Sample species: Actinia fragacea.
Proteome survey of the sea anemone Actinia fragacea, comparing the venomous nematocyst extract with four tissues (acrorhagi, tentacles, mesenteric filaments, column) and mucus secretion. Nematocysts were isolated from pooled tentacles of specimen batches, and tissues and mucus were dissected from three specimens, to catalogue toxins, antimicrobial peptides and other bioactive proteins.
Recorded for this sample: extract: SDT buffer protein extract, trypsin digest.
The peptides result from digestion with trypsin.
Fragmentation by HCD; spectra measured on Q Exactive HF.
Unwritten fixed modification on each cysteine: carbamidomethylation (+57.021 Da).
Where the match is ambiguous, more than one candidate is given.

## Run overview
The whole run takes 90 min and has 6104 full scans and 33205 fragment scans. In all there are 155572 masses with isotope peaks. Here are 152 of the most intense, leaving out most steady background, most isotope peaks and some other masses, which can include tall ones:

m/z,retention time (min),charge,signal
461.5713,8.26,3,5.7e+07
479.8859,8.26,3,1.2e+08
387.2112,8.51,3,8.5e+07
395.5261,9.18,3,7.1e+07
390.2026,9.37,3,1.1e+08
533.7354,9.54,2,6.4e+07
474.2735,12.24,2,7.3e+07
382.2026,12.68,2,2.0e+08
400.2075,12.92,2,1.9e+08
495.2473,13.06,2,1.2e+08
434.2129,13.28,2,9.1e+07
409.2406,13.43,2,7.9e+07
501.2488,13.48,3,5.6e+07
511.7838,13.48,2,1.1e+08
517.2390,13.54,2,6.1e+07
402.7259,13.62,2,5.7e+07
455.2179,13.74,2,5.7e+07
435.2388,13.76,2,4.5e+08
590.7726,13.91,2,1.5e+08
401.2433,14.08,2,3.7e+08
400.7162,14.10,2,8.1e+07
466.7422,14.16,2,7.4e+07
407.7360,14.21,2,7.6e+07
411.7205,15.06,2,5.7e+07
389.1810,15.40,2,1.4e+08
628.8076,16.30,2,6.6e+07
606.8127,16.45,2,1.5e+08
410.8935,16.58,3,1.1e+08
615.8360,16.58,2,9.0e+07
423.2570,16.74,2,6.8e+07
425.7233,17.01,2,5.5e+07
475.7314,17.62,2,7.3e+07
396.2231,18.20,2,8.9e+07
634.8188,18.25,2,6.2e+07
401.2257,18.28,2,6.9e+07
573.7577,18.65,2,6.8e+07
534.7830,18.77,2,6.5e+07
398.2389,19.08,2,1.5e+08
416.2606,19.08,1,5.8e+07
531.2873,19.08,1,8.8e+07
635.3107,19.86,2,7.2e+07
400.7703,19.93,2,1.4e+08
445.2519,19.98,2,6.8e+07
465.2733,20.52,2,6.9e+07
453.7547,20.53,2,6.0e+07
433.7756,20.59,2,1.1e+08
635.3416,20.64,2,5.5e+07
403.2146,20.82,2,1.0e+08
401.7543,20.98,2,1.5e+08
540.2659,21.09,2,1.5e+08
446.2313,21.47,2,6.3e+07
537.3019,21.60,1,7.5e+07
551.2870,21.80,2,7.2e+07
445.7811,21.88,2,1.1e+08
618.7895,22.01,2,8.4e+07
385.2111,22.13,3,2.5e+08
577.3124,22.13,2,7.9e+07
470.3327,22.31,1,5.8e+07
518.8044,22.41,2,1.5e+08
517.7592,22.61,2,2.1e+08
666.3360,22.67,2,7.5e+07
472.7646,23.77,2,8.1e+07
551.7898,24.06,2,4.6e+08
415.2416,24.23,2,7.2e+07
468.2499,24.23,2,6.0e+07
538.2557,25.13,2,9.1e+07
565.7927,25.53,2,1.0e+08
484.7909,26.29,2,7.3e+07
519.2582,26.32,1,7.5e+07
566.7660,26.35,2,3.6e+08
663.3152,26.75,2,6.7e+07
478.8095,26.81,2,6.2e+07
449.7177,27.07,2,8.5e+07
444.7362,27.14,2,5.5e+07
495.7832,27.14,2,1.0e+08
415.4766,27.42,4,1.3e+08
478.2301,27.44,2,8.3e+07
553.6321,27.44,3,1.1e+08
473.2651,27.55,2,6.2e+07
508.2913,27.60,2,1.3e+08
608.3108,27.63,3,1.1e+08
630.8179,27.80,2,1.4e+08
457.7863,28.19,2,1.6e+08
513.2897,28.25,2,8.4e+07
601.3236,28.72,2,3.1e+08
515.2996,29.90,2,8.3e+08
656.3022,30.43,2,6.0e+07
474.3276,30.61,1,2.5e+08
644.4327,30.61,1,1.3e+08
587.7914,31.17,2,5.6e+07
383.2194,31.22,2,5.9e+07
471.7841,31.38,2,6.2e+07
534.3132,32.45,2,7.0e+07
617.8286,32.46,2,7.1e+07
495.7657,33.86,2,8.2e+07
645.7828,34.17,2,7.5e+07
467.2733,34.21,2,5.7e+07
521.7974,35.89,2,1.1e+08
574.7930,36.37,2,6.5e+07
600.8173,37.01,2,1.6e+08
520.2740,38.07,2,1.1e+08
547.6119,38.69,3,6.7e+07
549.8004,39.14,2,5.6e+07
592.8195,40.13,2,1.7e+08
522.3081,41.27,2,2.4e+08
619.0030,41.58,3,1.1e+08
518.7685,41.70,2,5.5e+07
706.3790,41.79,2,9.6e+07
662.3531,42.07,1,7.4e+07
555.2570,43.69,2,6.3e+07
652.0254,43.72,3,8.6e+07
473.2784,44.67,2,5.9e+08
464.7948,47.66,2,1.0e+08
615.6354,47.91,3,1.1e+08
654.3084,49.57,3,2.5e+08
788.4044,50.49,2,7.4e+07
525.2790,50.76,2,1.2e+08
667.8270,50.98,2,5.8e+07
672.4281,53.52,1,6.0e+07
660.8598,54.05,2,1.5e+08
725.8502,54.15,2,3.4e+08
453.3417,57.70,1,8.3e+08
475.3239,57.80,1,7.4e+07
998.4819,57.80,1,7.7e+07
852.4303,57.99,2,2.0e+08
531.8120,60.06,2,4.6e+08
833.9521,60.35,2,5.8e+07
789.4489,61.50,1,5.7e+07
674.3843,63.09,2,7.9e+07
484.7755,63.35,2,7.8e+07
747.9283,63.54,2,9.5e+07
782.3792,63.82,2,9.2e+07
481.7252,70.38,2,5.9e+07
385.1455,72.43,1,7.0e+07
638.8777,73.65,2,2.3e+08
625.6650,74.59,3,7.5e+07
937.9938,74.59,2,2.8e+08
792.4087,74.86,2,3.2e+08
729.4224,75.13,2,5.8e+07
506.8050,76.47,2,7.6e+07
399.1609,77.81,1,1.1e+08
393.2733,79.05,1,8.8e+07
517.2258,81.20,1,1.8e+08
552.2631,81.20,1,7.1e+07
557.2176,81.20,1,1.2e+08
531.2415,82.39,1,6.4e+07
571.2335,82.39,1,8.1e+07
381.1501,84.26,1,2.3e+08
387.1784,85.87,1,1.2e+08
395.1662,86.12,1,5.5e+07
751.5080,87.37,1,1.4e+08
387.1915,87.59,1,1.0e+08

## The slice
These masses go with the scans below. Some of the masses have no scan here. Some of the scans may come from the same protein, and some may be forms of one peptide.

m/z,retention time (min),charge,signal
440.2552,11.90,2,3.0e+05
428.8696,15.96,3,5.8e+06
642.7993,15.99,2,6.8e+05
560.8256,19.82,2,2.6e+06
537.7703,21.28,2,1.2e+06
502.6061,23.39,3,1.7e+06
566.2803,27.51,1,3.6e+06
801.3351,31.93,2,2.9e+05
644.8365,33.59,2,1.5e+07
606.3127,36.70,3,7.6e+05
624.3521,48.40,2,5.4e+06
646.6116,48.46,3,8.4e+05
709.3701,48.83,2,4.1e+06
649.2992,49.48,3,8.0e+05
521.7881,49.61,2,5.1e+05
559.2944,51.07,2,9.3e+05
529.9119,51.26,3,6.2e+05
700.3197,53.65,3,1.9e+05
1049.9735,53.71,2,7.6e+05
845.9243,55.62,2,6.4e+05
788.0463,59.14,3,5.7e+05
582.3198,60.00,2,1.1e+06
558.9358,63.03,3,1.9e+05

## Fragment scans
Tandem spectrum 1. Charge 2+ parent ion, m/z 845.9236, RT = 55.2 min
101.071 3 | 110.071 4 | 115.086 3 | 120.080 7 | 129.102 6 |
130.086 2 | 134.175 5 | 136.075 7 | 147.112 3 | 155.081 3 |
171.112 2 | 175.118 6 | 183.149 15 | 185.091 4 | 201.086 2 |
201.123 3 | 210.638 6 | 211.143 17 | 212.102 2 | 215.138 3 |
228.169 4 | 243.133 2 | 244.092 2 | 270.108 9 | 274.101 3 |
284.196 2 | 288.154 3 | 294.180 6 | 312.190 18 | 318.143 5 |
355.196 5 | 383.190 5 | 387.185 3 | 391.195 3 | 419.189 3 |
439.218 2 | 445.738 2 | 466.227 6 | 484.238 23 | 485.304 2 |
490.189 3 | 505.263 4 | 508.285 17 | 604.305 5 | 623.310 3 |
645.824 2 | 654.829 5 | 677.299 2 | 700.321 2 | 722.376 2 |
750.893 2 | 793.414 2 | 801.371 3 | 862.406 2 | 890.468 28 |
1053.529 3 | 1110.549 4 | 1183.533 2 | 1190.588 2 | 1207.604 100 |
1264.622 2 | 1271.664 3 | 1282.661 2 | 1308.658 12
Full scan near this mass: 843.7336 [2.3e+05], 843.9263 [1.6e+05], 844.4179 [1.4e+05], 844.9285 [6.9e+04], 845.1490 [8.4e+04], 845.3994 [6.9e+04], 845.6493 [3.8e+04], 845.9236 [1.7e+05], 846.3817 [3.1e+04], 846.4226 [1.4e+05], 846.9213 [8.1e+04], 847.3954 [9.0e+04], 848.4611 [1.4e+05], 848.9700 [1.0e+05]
Likeliest peptide: GDPLTPGYPAVDGIYR
Probability correct: 99%
Protein: glutamate carboxypeptidase II (LOC116289455, A0A6P8HAW0, Actinia tenebrosa)
Ions assigned: 175.118 (y1) | 508.285 (y4) | 623.310 (y5) | 722.376 (y6) | 793.414 (y7) | 890.468 (y8) | 445.738 (y8^2) | 1053.529 (y9) | 1110.549 (y10) | 1207.604 (y11) | 604.305 (y11^2) | 1308.658 (y12) | 654.829 (y12^2) | 270.108 (b3) | 383.190 (b4) | 484.238 (b5) | 801.371 (b8) | 1190.588 (y11-NH3) | 645.824 (y12-H2O^2) | 750.893 (y14-H2O^2) | 466.227 (b5-H2O) | 355.196 (a4) | 155.081 (int PG) | 171.112 (int AV) | 183.149 (int PL-CO) | 211.143 (int PL) | 215.138 (int LT) | 294.180 (int PLT-H2O) | 312.190 (int PLT) | 318.143 (int PGY) | 419.189 (int TPGY) | 136.075 (Y immonium)

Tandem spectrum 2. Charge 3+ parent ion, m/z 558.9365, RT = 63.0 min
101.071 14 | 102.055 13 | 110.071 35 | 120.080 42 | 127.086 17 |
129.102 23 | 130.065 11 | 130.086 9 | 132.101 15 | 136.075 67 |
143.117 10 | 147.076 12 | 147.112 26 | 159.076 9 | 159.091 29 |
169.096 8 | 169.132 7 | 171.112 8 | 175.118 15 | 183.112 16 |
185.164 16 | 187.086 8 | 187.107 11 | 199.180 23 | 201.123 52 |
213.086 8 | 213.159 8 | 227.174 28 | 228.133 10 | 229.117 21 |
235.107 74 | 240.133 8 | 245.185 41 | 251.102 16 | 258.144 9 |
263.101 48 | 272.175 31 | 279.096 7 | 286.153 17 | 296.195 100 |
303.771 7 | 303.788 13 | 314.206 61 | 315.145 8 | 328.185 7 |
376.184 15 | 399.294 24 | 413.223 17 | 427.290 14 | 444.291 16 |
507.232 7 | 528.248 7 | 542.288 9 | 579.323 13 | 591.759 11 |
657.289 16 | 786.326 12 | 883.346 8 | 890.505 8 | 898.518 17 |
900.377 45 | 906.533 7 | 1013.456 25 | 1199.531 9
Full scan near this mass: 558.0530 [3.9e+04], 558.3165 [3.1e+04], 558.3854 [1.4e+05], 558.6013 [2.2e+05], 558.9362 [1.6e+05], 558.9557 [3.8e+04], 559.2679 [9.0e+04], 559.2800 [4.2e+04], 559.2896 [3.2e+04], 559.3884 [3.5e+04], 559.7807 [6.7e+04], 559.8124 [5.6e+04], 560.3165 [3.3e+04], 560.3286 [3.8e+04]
Likeliest peptide: DFLVWINEEDHTR selected as M+1
Probability correct: 99%
Protein: creatine kinase (LOC116295265, A0A6P8I1Y8, Actinia tenebrosa)
Ions assigned: 175.118 (y1) | 413.223 (y3) | 528.248 (y4) | 657.289 (y5) | 786.326 (y6) | 900.377 (y7) | 1013.456 (y8) | 507.232 (y8^2) | 1199.531 (y9) | 263.101 (b2) | 376.184 (b3) | 883.346 (y7-NH3) | 591.759 (y9-NH3^2) | 235.107 (a2) | 102.055 (E immonium) | 110.071 (H immonium) | 120.080 (F immonium) | 159.091 (W immonium)

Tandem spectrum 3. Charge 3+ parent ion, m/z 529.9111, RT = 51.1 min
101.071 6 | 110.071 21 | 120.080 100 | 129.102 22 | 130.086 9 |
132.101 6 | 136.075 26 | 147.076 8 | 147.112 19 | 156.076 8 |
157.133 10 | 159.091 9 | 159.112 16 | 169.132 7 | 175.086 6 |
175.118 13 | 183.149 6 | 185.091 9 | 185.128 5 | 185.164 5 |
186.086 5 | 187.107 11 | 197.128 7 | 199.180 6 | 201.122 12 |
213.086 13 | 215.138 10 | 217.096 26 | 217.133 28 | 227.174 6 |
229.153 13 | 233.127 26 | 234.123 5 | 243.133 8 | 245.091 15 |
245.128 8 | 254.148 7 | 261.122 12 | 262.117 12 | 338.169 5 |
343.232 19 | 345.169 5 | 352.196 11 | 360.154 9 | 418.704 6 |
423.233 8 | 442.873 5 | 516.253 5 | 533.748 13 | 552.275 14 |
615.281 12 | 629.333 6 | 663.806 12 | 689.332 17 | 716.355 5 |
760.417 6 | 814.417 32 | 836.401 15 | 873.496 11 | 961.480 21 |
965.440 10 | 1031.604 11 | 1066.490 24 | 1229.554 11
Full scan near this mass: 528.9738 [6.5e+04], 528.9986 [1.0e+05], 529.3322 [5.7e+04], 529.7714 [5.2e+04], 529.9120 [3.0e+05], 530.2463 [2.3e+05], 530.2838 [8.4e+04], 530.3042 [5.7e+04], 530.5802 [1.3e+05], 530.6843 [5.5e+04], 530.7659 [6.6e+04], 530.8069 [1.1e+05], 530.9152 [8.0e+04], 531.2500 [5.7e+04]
Likeliest peptide: FNPYTEFHEFTR
Probability correct: 99%
Protein: EF-hand domain-containing protein D2-like (LOC116296524, A0A6P8HVH6, Actinia tenebrosa)
Ions assigned: 175.118 (y1) | 423.233 (y3) | 552.275 (y4) | 689.332 (y5) | 345.169 (y5^2) | 836.401 (y6) | 418.704 (y6^2) | 965.440 (y7) | 1066.490 (y8) | 533.748 (y8^2) | 1229.554 (y9) | 615.281 (y9^2) | 663.806 (y10^2) | 442.873 (y10^3) | 262.117 (b2) | 245.091 (b2-NH3) | 234.123 (a2) | 233.127 (int PY-CO) | 261.122 (int PY) | 110.071 (H immonium) | 120.080 (F immonium) | 136.075 (Y immonium)

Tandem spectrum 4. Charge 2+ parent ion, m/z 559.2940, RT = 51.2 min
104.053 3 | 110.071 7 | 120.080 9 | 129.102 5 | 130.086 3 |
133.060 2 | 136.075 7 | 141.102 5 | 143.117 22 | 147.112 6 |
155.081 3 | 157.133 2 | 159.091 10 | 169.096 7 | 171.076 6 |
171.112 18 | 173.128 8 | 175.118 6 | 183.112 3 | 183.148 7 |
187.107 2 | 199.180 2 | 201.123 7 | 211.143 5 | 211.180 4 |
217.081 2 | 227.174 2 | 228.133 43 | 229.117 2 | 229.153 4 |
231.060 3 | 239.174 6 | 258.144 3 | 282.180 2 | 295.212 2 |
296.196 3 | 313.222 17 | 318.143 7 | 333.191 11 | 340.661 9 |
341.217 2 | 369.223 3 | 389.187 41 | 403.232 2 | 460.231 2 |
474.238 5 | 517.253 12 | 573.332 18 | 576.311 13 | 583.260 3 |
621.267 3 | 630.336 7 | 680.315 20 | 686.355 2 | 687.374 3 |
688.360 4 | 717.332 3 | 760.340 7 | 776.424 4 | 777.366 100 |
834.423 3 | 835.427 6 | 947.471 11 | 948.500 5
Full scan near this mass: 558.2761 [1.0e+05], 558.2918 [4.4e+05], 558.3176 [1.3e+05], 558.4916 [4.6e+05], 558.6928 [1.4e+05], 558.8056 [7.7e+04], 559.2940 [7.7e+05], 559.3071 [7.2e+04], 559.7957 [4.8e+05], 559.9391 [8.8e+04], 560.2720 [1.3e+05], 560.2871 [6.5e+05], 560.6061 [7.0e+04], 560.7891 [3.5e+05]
Likeliest peptide: GLGLPPFCTR
Probability correct: 99%
Protein: creatine kinase (LOC116295265, A0A6P8I1Y8, Actinia tenebrosa)
Ions assigned: 175.118 (y1) | 583.260 (y4) | 680.315 (y5) | 340.661 (y5^2) | 777.366 (y6) | 389.187 (y6^2) | 947.471 (y8) | 474.238 (y8^2) | 171.112 (b2) | 228.133 (b3) | 341.217 (b4) | 760.340 (y6-NH3) | 143.117 (a2) | 313.222 (a4) | 183.148 (int LP-CO) | 211.143 (int LP) | 120.080 (F immonium)

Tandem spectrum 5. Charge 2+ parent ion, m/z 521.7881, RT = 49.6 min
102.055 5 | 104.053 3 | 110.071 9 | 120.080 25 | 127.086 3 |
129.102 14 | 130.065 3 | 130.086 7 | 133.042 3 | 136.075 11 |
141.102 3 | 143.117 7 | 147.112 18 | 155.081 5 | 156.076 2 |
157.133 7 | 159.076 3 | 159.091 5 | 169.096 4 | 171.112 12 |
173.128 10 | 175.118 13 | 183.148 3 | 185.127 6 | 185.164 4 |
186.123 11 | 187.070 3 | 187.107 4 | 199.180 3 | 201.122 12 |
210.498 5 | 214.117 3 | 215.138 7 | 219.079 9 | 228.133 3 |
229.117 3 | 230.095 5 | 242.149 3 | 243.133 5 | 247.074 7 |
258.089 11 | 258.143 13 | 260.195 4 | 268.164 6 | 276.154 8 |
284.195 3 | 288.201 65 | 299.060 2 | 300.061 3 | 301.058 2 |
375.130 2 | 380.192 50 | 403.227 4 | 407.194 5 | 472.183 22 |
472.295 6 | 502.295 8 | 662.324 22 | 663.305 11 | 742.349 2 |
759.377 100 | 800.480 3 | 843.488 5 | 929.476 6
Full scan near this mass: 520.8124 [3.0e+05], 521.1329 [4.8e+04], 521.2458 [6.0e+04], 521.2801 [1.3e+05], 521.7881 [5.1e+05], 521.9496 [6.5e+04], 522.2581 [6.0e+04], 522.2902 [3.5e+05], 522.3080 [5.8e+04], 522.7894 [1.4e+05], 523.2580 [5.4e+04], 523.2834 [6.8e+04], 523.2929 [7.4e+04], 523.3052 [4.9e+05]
Likeliest peptide: LGIPCVDIR
Probability correct: 99%
Protein: glutamate carboxypeptidase II (LOC116289455, A0A6P8HAW0, Actinia tenebrosa)
Ions assigned: 175.118 (y1) | 288.201 (y2) | 403.227 (y3) | 502.295 (y4) | 662.324 (y5) | 759.377 (y6) | 380.192 (y6^2) | 929.476 (y8) | 171.112 (b2) | 284.195 (b3) | 742.349 (y6-NH3) | 143.117 (a2) | 201.122 (int DI-CO) | 229.117 (int DI) | 230.095 (int PC-CO) | 258.089 (int PC) | 268.164 (int GIP) | 375.130 (int CVD) | 472.183 (int PCVD) | 133.042 (C(cam) immonium)

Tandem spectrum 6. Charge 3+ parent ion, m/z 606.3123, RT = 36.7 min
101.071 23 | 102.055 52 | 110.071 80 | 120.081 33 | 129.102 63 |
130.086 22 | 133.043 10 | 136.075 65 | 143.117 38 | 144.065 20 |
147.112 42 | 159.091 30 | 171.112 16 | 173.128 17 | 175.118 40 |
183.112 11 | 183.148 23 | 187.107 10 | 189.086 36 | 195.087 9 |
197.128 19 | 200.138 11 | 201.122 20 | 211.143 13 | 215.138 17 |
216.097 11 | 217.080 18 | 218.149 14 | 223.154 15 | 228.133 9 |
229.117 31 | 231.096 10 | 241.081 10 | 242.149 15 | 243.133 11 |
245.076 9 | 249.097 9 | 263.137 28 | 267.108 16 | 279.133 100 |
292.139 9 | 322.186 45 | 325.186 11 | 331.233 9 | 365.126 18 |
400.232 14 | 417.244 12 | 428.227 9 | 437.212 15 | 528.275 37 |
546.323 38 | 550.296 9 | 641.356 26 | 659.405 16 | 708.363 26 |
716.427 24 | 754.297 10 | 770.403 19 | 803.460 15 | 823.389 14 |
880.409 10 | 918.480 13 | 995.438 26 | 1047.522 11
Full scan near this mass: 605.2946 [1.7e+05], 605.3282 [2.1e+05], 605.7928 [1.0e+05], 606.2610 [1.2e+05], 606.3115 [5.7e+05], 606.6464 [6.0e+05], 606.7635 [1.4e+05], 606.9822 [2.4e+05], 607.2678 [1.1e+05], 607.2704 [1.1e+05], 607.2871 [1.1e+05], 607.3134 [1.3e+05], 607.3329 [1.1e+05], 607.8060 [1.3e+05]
Likeliest peptide: KAAAGELEEDSGLSQLAK
Probability correct: 99%
Protein: EF-hand domain-containing protein D2-like (LOC116296524, A0A6P8HVH6, Actinia tenebrosa)
Ions assigned: 147.112 (y1) | 218.149 (y2) | 331.233 (y3) | 546.323 (y5) | 659.405 (y6) | 716.427 (y7) | 803.460 (y8) | 918.480 (y9) | 1047.522 (y10) | 200.138 (b2) | 528.275 (b6) | 641.356 (b7) | 770.403 (b8) | 129.102 (y1-H2O) | 130.086 (y1-NH3) | 201.122 (y2-NH3) | 183.112 (b2-NH3) | 325.186 (b4-NH3) | 101.071 (Q immonium) | 102.055 (E immonium)

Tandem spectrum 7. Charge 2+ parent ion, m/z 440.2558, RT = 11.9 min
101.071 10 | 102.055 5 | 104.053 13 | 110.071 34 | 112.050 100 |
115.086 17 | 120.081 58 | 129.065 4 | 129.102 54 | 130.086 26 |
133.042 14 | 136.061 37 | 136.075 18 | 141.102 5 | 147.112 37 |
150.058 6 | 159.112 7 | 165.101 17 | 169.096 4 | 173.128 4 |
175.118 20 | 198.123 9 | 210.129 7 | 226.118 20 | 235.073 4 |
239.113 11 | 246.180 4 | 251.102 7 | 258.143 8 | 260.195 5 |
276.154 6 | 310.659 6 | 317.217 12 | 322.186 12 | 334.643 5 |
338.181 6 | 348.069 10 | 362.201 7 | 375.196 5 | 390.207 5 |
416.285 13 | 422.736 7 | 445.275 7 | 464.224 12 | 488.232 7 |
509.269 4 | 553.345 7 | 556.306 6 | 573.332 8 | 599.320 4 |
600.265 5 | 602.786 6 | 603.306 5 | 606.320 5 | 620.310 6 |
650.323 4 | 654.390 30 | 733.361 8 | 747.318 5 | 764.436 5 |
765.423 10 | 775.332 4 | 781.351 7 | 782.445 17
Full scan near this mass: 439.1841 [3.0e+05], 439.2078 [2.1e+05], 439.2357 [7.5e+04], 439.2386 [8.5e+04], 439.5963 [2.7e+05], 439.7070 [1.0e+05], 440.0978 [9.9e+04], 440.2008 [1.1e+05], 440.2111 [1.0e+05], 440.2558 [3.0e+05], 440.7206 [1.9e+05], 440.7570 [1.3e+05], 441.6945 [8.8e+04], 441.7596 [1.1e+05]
Likeliest peptide: PQTHVGLK
Probability correct: 99%
Protein: EF-hand domain-containing protein D2-like (LOC116296524, A0A6P8HVH6, Actinia tenebrosa)
Ions assigned: 147.112 (y1) | 260.195 (y2) | 317.217 (y3) | 416.285 (y4) | 553.345 (y5) | 654.390 (y6) | 782.445 (y7) | 226.118 (b2) | 464.224 (b4) | 620.310 (b6) | 310.659 (b6^2) | 129.102 (y1-H2O) | 130.086 (y1-NH3) | 764.436 (y7-H2O) | 765.423 (y7-NH3) | 198.123 (a2) | 338.181 (int THV) | 101.071 (Q immonium) | 110.071 (H immonium)

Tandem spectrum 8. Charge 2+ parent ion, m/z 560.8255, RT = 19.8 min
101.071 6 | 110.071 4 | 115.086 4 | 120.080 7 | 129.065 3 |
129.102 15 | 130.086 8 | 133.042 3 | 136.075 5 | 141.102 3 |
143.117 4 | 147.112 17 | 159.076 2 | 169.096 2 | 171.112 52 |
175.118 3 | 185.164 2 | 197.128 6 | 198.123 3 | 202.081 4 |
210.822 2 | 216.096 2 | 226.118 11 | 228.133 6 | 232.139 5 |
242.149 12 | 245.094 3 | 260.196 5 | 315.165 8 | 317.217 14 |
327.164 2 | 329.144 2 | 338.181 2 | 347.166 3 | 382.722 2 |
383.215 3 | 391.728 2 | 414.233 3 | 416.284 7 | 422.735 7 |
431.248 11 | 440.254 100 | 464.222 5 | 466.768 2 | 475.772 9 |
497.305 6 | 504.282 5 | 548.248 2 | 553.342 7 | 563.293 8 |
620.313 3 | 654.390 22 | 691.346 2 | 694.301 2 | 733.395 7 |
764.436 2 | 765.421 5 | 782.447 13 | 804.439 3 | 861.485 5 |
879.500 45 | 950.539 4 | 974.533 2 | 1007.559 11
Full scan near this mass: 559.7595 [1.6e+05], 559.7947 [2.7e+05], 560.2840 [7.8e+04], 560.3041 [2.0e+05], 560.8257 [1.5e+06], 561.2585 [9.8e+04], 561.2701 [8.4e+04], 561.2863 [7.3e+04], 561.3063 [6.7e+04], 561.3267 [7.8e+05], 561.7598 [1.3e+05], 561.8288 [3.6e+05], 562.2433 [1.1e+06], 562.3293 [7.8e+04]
Relative to scan 7, this peptide measures about 241.14 Da heavier. Shared peaks include that scan's y1, y2, y3, y4, y5, y6 and y7.
Likeliest peptide: LGAPQTHVGLK
Probability correct: 99%
Protein: EF-hand domain-containing protein D2-like (LOC116296524, A0A6P8HVH6, Actinia tenebrosa)
Ions assigned: 147.112 (y1) | 260.196 (y2) | 317.217 (y3) | 416.284 (y4) | 553.342 (y5) | 654.390 (y6) | 782.447 (y7) | 391.728 (y7^2) | 879.500 (y8) | 440.254 (y8^2) | 950.539 (y9) | 475.772 (y9^2) | 1007.559 (y10) | 504.282 (y10^2) | 171.112 (b2) | 242.149 (b3) | 804.439 (b8) | 974.533 (b10) | 129.102 (y1-H2O) | 130.086 (y1-NH3) | 764.436 (y7-H2O) | 765.421 (y7-NH3) | 382.722 (y7-H2O^2) | 383.215 (y7-NH3^2) | 861.485 (y8-H2O) | 431.248 (y8-H2O^2) | 466.768 (y9-H2O^2) | 143.117 (a2) | 129.065 (int GA) | 141.102 (int AP-CO) | 169.096 (int AP) | 198.123 (int PQ-CO) | 226.118 (int PQ) | 327.164 (int PQT) | 338.181 (int THV) | 464.222 (int PQTH) | 563.293 (int PQTHV) | 620.313 (int PQTHVG) | 101.071 (Q immonium) | 110.071 (H immonium)

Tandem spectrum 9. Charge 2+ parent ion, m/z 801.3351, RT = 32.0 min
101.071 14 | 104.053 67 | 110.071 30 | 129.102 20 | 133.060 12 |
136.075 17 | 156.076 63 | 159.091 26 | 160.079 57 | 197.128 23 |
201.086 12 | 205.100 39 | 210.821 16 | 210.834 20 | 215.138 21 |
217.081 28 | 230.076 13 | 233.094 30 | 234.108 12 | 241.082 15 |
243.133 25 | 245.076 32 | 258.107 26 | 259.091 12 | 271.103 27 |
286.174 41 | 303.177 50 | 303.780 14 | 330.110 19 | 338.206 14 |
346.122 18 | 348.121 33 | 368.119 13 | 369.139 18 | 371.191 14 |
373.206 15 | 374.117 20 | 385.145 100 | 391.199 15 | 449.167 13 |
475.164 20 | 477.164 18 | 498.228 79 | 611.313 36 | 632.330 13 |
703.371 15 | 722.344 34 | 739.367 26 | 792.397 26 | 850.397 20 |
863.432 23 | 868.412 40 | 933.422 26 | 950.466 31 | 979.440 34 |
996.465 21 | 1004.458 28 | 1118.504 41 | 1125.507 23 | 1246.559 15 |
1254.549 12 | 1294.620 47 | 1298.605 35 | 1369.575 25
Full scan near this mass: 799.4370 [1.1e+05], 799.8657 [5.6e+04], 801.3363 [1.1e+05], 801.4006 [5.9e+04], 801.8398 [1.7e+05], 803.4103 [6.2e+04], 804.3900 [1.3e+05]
Likeliest peptide: MTDEEQEQLINDH
Probability correct: 99%
Protein: creatine kinase (LOC116295265, A0A6P8I1Y8, Actinia tenebrosa)
Ions assigned: 156.076 (y1) | 271.103 (y2) | 385.145 (y3) | 498.228 (y4) | 611.313 (y5) | 739.367 (y6) | 868.412 (y7) | 996.465 (y8) | 1125.507 (y9) | 1254.549 (y10) | 1369.575 (y11) | 233.094 (b2) | 348.121 (b3) | 477.164 (b4) | 368.119 (y3-NH3) | 722.344 (y6-NH3) | 850.397 (y7-H2O) | 979.440 (y8-NH3) | 330.110 (b3-H2O) | 205.100 (a2) | 449.167 (a4) | 217.081 (int TD) | 230.076 (int ND) | 241.082 (int EE-H2O) | 245.076 (int DE) | 258.107 (int EQ) | 259.091 (int EE) | 346.122 (int TDE) | 371.191 (int EQL) | 374.117 (int DEE) | 475.164 (int TDEE) | 101.071 (Q immonium) | 104.053 (M immonium) | 110.071 (H immonium)

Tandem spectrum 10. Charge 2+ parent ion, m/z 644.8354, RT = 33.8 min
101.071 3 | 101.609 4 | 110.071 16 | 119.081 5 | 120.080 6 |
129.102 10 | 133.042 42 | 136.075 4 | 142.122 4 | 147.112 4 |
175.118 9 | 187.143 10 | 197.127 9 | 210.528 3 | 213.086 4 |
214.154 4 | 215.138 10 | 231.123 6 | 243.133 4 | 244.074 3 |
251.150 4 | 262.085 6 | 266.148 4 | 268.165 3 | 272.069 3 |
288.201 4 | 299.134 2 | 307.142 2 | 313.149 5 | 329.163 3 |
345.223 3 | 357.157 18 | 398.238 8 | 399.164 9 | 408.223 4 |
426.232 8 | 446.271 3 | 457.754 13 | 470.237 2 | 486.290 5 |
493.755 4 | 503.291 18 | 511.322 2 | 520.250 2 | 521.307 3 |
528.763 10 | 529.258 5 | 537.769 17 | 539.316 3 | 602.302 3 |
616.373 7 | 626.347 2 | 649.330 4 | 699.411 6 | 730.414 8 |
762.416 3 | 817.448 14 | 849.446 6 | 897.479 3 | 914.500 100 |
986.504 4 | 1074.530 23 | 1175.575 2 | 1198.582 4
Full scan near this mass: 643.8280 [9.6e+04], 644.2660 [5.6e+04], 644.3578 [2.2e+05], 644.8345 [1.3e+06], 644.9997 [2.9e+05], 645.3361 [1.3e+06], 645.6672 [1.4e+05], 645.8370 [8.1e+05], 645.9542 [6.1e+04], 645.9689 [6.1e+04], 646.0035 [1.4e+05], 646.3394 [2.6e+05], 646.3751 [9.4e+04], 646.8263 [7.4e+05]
Likeliest peptide: LTCPSNLGTGLR
Probability correct: 99%
Protein: creatine kinase (LOC116295265, A0A6P8I1Y8, Actinia tenebrosa)
Ions assigned: 175.118 (y1) | 288.201 (y2) | 345.223 (y3) | 446.271 (y4) | 503.291 (y5) | 616.373 (y6) | 730.414 (y7) | 817.448 (y8) | 914.500 (y9) | 457.754 (y9^2) | 1074.530 (y10) | 537.769 (y10^2) | 1175.575 (y11) | 215.138 (b2) | 897.479 (y9-NH3) | 528.763 (y10-H2O^2) | 529.258 (y10-NH3^2) | 197.127 (b2-H2O) | 357.157 (b3-H2O) | 187.143 (a2) | 244.074 (int TC-H2O) | 262.085 (int TC) | 299.134 (int PSN) | 133.042 (C(cam) immonium)

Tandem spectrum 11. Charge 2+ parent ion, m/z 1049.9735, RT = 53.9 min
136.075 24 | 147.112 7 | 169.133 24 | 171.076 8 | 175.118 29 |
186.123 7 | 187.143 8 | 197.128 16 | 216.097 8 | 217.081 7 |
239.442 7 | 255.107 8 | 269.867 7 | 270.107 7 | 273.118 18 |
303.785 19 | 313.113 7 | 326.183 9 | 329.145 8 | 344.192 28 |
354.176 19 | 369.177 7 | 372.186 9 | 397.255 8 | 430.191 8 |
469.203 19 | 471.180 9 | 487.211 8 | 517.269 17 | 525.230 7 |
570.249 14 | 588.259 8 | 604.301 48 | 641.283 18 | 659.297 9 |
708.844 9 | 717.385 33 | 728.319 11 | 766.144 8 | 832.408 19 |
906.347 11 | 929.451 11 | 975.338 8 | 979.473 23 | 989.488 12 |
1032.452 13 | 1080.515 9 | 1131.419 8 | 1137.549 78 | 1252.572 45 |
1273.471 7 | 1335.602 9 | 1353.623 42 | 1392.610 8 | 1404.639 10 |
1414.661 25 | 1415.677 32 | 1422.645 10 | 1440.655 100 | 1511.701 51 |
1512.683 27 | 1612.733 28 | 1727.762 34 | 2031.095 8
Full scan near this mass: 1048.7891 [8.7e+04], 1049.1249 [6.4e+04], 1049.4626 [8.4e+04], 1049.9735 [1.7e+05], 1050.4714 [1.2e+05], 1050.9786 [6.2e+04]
Likeliest peptide: GTGGVDTASTDGTFDISNLDR
Probability correct: 99%
Protein: creatine kinase (LOC116295265, A0A6P8I1Y8, Actinia tenebrosa)
Ions assigned: 175.118 (y1) | 517.269 (y4) | 604.301 (y5) | 717.385 (y6) | 832.408 (y7) | 979.473 (y8) | 1080.515 (y9) | 1137.549 (y10) | 1252.572 (y11) | 1353.623 (y12) | 1440.655 (y13) | 1511.701 (y14) | 1612.733 (y15) | 1727.762 (y16) | 216.097 (b3) | 273.118 (b4) | 372.186 (b5) | 487.211 (b6) | 588.259 (b7) | 659.297 (b8) | 1335.602 (y12-H2O) | 1422.645 (y13-H2O) | 255.107 (b4-H2O) | 354.176 (b5-H2O) | 469.203 (b6-H2O) | 570.249 (b7-H2O) | 641.283 (b8-H2O) | 728.319 (b9-H2O) | 344.192 (a5) | 217.081 (int DT) | 329.145 (int GGVD) | 430.191 (int DISN)

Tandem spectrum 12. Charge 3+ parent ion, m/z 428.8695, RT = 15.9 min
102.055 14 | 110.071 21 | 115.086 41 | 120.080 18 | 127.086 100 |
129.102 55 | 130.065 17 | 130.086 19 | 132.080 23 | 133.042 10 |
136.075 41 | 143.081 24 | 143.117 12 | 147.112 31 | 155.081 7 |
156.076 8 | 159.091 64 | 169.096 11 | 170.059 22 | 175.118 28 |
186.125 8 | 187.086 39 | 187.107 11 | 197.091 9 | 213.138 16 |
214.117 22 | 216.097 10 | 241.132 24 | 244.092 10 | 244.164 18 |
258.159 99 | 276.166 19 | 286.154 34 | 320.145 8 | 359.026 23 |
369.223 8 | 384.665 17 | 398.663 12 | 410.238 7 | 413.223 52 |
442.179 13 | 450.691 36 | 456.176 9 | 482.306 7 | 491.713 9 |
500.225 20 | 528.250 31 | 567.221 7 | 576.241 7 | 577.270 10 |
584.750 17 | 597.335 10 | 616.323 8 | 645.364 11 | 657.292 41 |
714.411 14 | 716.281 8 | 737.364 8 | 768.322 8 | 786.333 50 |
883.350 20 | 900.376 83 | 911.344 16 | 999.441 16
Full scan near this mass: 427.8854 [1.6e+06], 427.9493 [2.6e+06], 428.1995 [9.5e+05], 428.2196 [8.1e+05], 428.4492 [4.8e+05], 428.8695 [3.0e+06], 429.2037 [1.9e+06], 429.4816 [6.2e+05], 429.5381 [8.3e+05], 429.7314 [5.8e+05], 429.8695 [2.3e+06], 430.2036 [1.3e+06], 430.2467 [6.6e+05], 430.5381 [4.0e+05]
Likeliest peptide: VWVNEEDHTR
Probability correct: 99%
Protein: creatine kinase (LOC116295265, A0A6P8I1Y8, Actinia tenebrosa)
Ions assigned: 175.118 (y1) | 276.166 (y2) | 413.223 (y3) | 528.250 (y4) | 657.292 (y5) | 786.333 (y6) | 900.376 (y7) | 450.691 (y7^2) | 999.441 (y8) | 500.225 (y8^2) | 286.154 (b2) | 320.145 (y5-H2O^2) | 768.322 (y6-H2O) | 384.665 (y6-H2O^2) | 883.350 (y7-NH3) | 442.179 (y7-NH3^2) | 491.713 (y8-NH3^2) | 584.750 (y9-NH3^2) | 258.159 (a2) | 214.117 (int VN) | 216.097 (int NE-CO) | 244.092 (int NE) | 102.055 (E immonium) | 110.071 (H immonium) | 159.091 (W immonium)

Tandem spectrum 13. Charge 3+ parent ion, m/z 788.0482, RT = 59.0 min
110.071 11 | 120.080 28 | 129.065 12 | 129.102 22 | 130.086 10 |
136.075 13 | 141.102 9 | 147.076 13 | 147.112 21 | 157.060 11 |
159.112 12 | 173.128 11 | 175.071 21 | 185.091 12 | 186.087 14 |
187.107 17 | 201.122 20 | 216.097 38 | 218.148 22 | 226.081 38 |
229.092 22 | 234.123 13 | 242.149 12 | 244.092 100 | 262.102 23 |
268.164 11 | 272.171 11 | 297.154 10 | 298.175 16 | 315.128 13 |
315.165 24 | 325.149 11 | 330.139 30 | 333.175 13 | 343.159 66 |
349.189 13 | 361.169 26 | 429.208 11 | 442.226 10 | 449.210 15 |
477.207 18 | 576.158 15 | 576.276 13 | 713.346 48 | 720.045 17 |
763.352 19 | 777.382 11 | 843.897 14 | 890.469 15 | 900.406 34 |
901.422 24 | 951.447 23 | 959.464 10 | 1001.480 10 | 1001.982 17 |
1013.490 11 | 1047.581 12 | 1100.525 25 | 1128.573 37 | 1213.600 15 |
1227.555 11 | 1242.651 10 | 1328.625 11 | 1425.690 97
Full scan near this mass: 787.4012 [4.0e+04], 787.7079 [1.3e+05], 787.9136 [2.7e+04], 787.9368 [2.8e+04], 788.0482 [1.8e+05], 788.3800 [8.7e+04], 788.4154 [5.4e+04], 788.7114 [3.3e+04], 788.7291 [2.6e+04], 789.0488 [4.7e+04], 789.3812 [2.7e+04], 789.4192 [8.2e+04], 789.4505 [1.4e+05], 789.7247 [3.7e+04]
Likeliest peptide: SSSVVTDNFPDLSLHNNWMAK
Probability correct: 90%
Protein: creatine kinase (LOC116295265, A0A6P8I1Y8, Actinia tenebrosa)
Ions assigned: 147.112 (y1) | 218.148 (y2) | 349.189 (y3) | 763.352 (y6) | 900.406 (y7) | 1013.490 (y8) | 1100.525 (y9) | 1213.600 (y10) | 1328.625 (y11) | 1425.690 (y12) | 713.346 (y12^2) | 843.897 (y14^2) | 901.422 (y15^2) | 1001.480 (y17^2) | 175.071 (b2) | 262.102 (b3) | 361.169 (b4) | 129.102 (y1-H2O) | 130.086 (y1-NH3) | 201.122 (y2-NH3) | 157.060 (b2-H2O) | 244.092 (b3-H2O) | 343.159 (b4-H2O) | 442.226 (b5-H2O) | 147.076 (a2) | 333.175 (a4) | 159.112 (int SV-CO) | 187.107 (int SV) | 229.092 (int NN) | 110.071 (H immonium) | 120.080 (F immonium) | 1001.982 (y17^2 13C)

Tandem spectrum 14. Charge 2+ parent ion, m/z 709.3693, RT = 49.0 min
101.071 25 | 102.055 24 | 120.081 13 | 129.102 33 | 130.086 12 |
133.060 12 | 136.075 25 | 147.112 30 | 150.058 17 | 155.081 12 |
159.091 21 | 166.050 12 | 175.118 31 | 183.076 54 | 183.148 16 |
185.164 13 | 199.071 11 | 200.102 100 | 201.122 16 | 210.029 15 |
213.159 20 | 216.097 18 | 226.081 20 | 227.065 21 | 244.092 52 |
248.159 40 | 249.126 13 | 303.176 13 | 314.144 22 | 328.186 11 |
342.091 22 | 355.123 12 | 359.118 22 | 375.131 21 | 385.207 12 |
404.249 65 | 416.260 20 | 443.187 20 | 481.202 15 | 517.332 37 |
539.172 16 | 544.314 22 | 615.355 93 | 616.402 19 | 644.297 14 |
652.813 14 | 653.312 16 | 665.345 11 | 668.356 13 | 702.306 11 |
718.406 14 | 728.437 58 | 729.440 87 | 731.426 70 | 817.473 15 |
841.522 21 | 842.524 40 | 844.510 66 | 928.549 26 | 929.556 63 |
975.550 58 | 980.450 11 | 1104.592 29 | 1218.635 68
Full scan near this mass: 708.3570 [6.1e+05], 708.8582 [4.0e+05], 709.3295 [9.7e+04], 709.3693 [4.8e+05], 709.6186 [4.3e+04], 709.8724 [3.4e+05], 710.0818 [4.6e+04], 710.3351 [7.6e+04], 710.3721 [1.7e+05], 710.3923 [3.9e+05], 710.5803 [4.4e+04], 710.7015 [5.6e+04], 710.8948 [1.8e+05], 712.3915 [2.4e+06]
Likeliest peptide: unassigned

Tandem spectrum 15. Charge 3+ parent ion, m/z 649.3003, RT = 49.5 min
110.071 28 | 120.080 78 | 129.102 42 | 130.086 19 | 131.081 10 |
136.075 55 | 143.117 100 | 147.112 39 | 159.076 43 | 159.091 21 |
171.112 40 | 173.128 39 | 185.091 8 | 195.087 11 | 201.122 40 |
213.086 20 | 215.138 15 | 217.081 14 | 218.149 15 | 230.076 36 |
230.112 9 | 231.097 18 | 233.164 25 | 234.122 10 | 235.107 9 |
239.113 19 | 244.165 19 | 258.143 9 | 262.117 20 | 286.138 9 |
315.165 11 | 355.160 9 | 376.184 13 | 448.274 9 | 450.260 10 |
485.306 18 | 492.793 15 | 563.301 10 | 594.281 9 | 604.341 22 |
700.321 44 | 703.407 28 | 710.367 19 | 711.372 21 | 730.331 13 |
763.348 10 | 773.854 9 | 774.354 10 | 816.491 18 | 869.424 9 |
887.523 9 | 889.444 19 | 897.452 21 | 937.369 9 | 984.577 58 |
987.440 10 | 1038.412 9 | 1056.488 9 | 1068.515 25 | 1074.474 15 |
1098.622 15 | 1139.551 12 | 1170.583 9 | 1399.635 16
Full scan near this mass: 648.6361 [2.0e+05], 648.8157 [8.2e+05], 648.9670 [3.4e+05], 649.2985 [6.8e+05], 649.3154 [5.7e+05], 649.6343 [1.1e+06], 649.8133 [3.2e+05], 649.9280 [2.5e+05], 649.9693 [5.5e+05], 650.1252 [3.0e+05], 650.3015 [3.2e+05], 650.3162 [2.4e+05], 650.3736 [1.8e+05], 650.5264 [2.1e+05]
Likeliest peptide: AVDNFPDLSSHNNWMAK
Probability correct: 99%
Protein: creatine kinase (LOC116295265, A0A6P8I1Y8, Actinia tenebrosa)
Ions assigned: 147.112 (y1) | 218.149 (y2) | 763.348 (y6) | 987.440 (y8) | 1074.474 (y9) | 594.281 (y10^2) | 1399.635 (y12) | 700.321 (y12^2) | 773.854 (y13^2) | 171.112 (b2) | 286.138 (b3) | 129.102 (y1-H2O) | 130.086 (y1-NH3) | 201.122 (y2-NH3) | 143.117 (a2) | 258.143 (a3) | 110.071 (H immonium) | 120.080 (F immonium) | 159.091 (W immonium) | 774.354 (y13^2 13C)

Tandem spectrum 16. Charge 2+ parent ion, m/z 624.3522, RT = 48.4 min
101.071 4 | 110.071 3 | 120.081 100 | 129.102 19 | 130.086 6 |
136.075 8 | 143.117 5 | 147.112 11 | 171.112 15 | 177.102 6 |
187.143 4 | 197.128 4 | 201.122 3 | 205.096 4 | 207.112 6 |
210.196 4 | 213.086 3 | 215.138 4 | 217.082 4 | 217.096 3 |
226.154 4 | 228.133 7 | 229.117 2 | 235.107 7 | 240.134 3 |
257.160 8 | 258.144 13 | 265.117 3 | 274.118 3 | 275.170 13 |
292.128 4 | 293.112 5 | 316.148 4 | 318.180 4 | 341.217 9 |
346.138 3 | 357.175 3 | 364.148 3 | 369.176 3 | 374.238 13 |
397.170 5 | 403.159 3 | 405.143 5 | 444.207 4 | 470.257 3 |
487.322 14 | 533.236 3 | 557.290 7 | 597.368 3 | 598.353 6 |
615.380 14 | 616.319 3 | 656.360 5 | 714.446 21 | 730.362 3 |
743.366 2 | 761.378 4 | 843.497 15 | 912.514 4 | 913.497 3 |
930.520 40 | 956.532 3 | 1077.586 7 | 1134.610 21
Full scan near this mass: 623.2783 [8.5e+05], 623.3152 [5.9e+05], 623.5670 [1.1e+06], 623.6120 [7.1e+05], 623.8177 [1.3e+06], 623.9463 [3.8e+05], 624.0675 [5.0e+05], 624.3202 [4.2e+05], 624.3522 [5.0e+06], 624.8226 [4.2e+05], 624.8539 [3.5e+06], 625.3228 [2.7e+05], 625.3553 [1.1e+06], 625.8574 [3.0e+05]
Likeliest peptide: LGFSEVQLVQK
Probability correct: 99%
Protein: creatine kinase (LOC116295265, A0A6P8I1Y8, Actinia tenebrosa)
Ions assigned: 147.112 (y1) | 275.170 (y2) | 374.238 (y3) | 487.322 (y4) | 615.380 (y5) | 714.446 (y6) | 843.497 (y7) | 930.520 (y8) | 1077.586 (y9) | 1134.610 (y10) | 171.112 (b2) | 318.180 (b3) | 761.378 (b7) | 129.102 (y1-H2O) | 130.086 (y1-NH3) | 257.160 (y2-H2O) | 258.144 (y2-NH3) | 598.353 (y5-NH3) | 912.514 (y8-H2O) | 913.497 (y8-NH3) | 743.366 (b7-H2O) | 143.117 (a2) | 177.102 (int GF-CO) | 201.122 (int EV-CO) | 205.096 (int GF) | 207.112 (int FS-CO) | 217.082 (int SE) | 217.096 (int FS-H2O) | 228.133 (int VQ) | 229.117 (int EV) | 235.107 (int FS) | 274.118 (int GFS-H2O) | 292.128 (int GFS) | 316.148 (int SEV) | 341.217 (int VQL) | 346.138 (int FSE-H2O) | 357.175 (int EVQ) | 364.148 (int FSE) | 444.207 (int SEVQ) | 470.257 (int EVQL) | 101.071 (Q immonium) | 120.081 (F immonium)

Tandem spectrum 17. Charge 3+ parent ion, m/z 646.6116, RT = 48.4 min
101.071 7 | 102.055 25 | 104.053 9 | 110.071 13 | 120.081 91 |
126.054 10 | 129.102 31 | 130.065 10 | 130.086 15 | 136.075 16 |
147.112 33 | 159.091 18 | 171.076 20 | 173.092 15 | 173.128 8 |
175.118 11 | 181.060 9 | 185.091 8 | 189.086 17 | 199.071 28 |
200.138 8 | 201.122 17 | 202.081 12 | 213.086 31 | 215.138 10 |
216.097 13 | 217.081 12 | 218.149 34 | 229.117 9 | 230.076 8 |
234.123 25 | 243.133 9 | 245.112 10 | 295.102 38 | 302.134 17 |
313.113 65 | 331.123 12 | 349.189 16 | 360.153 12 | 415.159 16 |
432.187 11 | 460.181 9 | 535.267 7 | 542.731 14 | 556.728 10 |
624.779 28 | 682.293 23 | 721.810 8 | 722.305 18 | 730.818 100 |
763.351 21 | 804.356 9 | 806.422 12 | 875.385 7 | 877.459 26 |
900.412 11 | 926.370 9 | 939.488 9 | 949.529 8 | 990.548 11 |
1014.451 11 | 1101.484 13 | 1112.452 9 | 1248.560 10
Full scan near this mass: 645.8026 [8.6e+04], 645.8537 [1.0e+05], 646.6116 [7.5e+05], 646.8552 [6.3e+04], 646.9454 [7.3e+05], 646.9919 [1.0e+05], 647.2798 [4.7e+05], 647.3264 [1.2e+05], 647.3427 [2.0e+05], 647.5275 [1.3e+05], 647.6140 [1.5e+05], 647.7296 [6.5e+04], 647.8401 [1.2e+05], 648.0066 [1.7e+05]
Likeliest peptide: ESNFPDFSNHNNWMAK
Probability correct: 99%
Protein: creatine kinase (LOC116295265, A0A6P8I1Y8, Actinia tenebrosa)
Ions assigned: 147.112 (y1) | 218.149 (y2) | 349.189 (y3) | 535.267 (y4) | 763.351 (y6) | 900.412 (y7) | 1014.451 (y8) | 1101.484 (y9) | 1248.560 (y10) | 624.779 (y10^2) | 682.293 (y11^2) | 730.818 (y12^2) | 804.356 (y13^2) | 217.081 (b2) | 331.123 (b3) | 129.102 (y1-H2O) | 130.086 (y1-NH3) | 200.138 (y2-H2O) | 201.122 (y2-NH3) | 542.731 (y9-NH3^2) | 721.810 (y12-H2O^2) | 722.305 (y12-NH3^2) | 199.071 (b2-H2O) | 313.113 (b3-H2O) | 460.181 (b4-H2O) | 102.055 (a1) | 189.086 (a2) | 185.091 (int PD-CO) | 202.081 (int SN) | 213.086 (int PD) | 360.153 (int FPD) | 104.053 (M immonium) | 110.071 (H immonium) | 120.081 (F immonium) | 159.091 (W immonium)

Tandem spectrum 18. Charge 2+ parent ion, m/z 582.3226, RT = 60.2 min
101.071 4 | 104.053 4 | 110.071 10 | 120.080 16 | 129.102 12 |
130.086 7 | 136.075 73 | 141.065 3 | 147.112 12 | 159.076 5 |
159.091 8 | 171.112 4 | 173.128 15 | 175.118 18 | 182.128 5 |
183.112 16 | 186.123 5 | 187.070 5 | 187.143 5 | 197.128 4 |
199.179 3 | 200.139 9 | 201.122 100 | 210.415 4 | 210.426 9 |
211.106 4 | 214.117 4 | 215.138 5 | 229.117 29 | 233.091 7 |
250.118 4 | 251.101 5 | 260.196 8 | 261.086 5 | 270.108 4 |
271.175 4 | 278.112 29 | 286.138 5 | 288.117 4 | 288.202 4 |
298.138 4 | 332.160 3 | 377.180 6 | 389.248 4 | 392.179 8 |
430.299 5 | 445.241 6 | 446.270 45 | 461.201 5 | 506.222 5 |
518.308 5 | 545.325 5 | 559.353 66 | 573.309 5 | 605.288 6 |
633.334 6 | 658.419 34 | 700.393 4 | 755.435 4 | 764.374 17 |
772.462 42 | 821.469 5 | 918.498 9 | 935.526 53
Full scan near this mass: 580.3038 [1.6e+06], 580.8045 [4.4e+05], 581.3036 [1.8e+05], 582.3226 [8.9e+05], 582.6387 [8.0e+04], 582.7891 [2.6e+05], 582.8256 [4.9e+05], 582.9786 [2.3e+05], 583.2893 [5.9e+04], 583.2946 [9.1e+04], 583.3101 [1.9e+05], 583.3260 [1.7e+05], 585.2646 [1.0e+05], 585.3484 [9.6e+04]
Likeliest peptide: DIYNVIGTIR
Probability correct: 99%
Protein: glutamate carboxypeptidase II (LOC116289455, A0A6P8HAW0, Actinia tenebrosa)
Ions assigned: 175.118 (y1) | 288.202 (y2) | 389.248 (y3) | 446.270 (y4) | 559.353 (y5) | 658.419 (y6) | 772.462 (y7) | 935.526 (y8) | 229.117 (b2) | 392.179 (b3) | 506.222 (b4) | 605.288 (b5) | 271.175 (y2-NH3) | 755.435 (y7-NH3) | 918.498 (y8-NH3) | 211.106 (b2-H2O) | 201.122 (a2) | 141.065 (int GT-H2O) | 159.076 (int GT) | 171.112 (int IG) | 186.123 (int NV-CO) | 187.143 (int TI-CO) | 197.128 (int TI-H2O) | 214.117 (int NV) | 215.138 (int TI) | 250.118 (int YN-CO) | 278.112 (int YN) | 377.180 (int YNV) | 136.075 (Y immonium)

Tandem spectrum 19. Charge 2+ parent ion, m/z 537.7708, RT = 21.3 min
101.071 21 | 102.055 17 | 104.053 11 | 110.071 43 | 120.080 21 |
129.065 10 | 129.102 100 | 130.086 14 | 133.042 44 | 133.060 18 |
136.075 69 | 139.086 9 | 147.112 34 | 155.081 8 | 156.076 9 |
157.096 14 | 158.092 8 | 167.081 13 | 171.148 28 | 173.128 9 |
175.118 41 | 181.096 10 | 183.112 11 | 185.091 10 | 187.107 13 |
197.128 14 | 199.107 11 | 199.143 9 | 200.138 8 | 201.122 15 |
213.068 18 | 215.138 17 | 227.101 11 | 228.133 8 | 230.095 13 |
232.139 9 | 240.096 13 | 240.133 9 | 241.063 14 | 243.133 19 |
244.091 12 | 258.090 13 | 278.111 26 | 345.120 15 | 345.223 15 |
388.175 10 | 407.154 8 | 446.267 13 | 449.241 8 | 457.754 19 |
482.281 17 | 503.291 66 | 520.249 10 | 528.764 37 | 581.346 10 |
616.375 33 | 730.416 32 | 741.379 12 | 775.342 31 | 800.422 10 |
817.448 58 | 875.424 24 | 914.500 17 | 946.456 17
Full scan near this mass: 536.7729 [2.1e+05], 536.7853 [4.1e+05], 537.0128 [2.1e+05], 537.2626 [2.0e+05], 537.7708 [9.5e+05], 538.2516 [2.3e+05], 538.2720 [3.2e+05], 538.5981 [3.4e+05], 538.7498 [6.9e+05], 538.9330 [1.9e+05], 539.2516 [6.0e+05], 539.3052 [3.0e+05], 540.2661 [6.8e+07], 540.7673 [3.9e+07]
Relative to scan 10, the neutral mass is about 214.13 Da lighter. Recurring here: that scan's y3, y4, y5, y6, y7, y8, y9 and y9^2.
Likeliest peptide: CPSNLGTGLR
Probability correct: 99%
Protein: creatine kinase (LOC116295265, A0A6P8I1Y8, Actinia tenebrosa)
Ions assigned: 175.118 (y1) | 345.223 (y3) | 446.267 (y4) | 503.291 (y5) | 616.375 (y6) | 730.416 (y7) | 817.448 (y8) | 914.500 (y9) | 457.754 (y9^2) | 258.090 (b2) | 345.120 (b3) | 158.092 (y1-NH3) | 800.422 (y8-NH3) | 449.241 (y9-NH3^2) | 133.042 (a1) | 230.095 (a2) | 528.764 (precursor-H2O^2)

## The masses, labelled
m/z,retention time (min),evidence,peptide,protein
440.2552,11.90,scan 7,PQTHVGLK,EF-hand domain-containing protein D2-like (A0A6P8HVH6)
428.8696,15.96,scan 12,VWVNEEDHTR,creatine kinase (A0A6P8I1Y8)
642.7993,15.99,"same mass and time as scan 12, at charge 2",VWVNEEDHTR,creatine kinase (A0A6P8I1Y8)
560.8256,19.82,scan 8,LGAPQTHVGLK,EF-hand domain-containing protein D2-like (A0A6P8HVH6)
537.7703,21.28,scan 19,CPSNLGTGLR,creatine kinase (A0A6P8I1Y8)
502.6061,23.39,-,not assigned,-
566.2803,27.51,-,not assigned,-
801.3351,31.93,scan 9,MTDEEQEQLINDH,creatine kinase (A0A6P8I1Y8)
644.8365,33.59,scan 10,LTCPSNLGTGLR,creatine kinase (A0A6P8I1Y8)
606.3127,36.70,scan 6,KAAAGELEEDSGLSQLAK,EF-hand domain-containing protein D2-like (A0A6P8HVH6)
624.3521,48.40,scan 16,LGFSEVQLVQK,creatine kinase (A0A6P8I1Y8)
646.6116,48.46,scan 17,ESNFPDFSNHNNWMAK,creatine kinase (A0A6P8I1Y8)
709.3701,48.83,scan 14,not assigned,-
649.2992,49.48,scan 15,AVDNFPDLSSHNNWMAK,creatine kinase (A0A6P8I1Y8)
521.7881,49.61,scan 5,LGIPCVDIR,glutamate carboxypeptidase II (A0A6P8HAW0)
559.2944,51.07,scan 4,GLGLPPFCTR,creatine kinase (A0A6P8I1Y8)
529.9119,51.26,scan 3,FNPYTEFHEFTR,EF-hand domain-containing protein D2-like (A0A6P8HVH6)
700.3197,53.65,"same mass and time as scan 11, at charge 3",GTGGVDTASTDGTFDISNLDR,creatine kinase (A0A6P8I1Y8)
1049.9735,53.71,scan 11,GTGGVDTASTDGTFDISNLDR,creatine kinase (A0A6P8I1Y8)
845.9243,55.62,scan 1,GDPLTPGYPAVDGIYR,glutamate carboxypeptidase II (A0A6P8HAW0)
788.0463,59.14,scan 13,SSSVVTDNFPDLSLHNNWMAK,creatine kinase (A0A6P8I1Y8)
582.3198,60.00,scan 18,DIYNVIGTIR,glutamate carboxypeptidase II (A0A6P8HAW0)
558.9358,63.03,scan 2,DFLVWINEEDHTR selected as M+1,creatine kinase (A0A6P8I1Y8)

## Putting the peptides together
- Scans 1, 5 and 18: 3 peptides of glutamate carboxypeptidase II (LOC116289455, A0A6P8HAW0, Actinia tenebrosa). These scans cover residues 266-281, 354-363 and 524-532 of its 737 residues.
- Scans 2, 4, 9, 10, 11, 12, 13, 15, 16, 17 and 19: 11 peptides of creatine kinase (LOC116295265, A0A6P8I1Y8, Actinia tenebrosa). These scans cover residues 39-59, 166-175, 254-263, 308-319, 348-368, 415-430, 577-589, 622-634, 816-832 and 1141-1151 of its 1178 residues.
- Scans 3, 6, 7 and 8: 4 peptides of EF-hand domain-containing protein D2-like (LOC116296524, A0A6P8HVH6, Actinia tenebrosa). These scans cover residues 32-43, 76-86 and 111-128 of its 195 residues.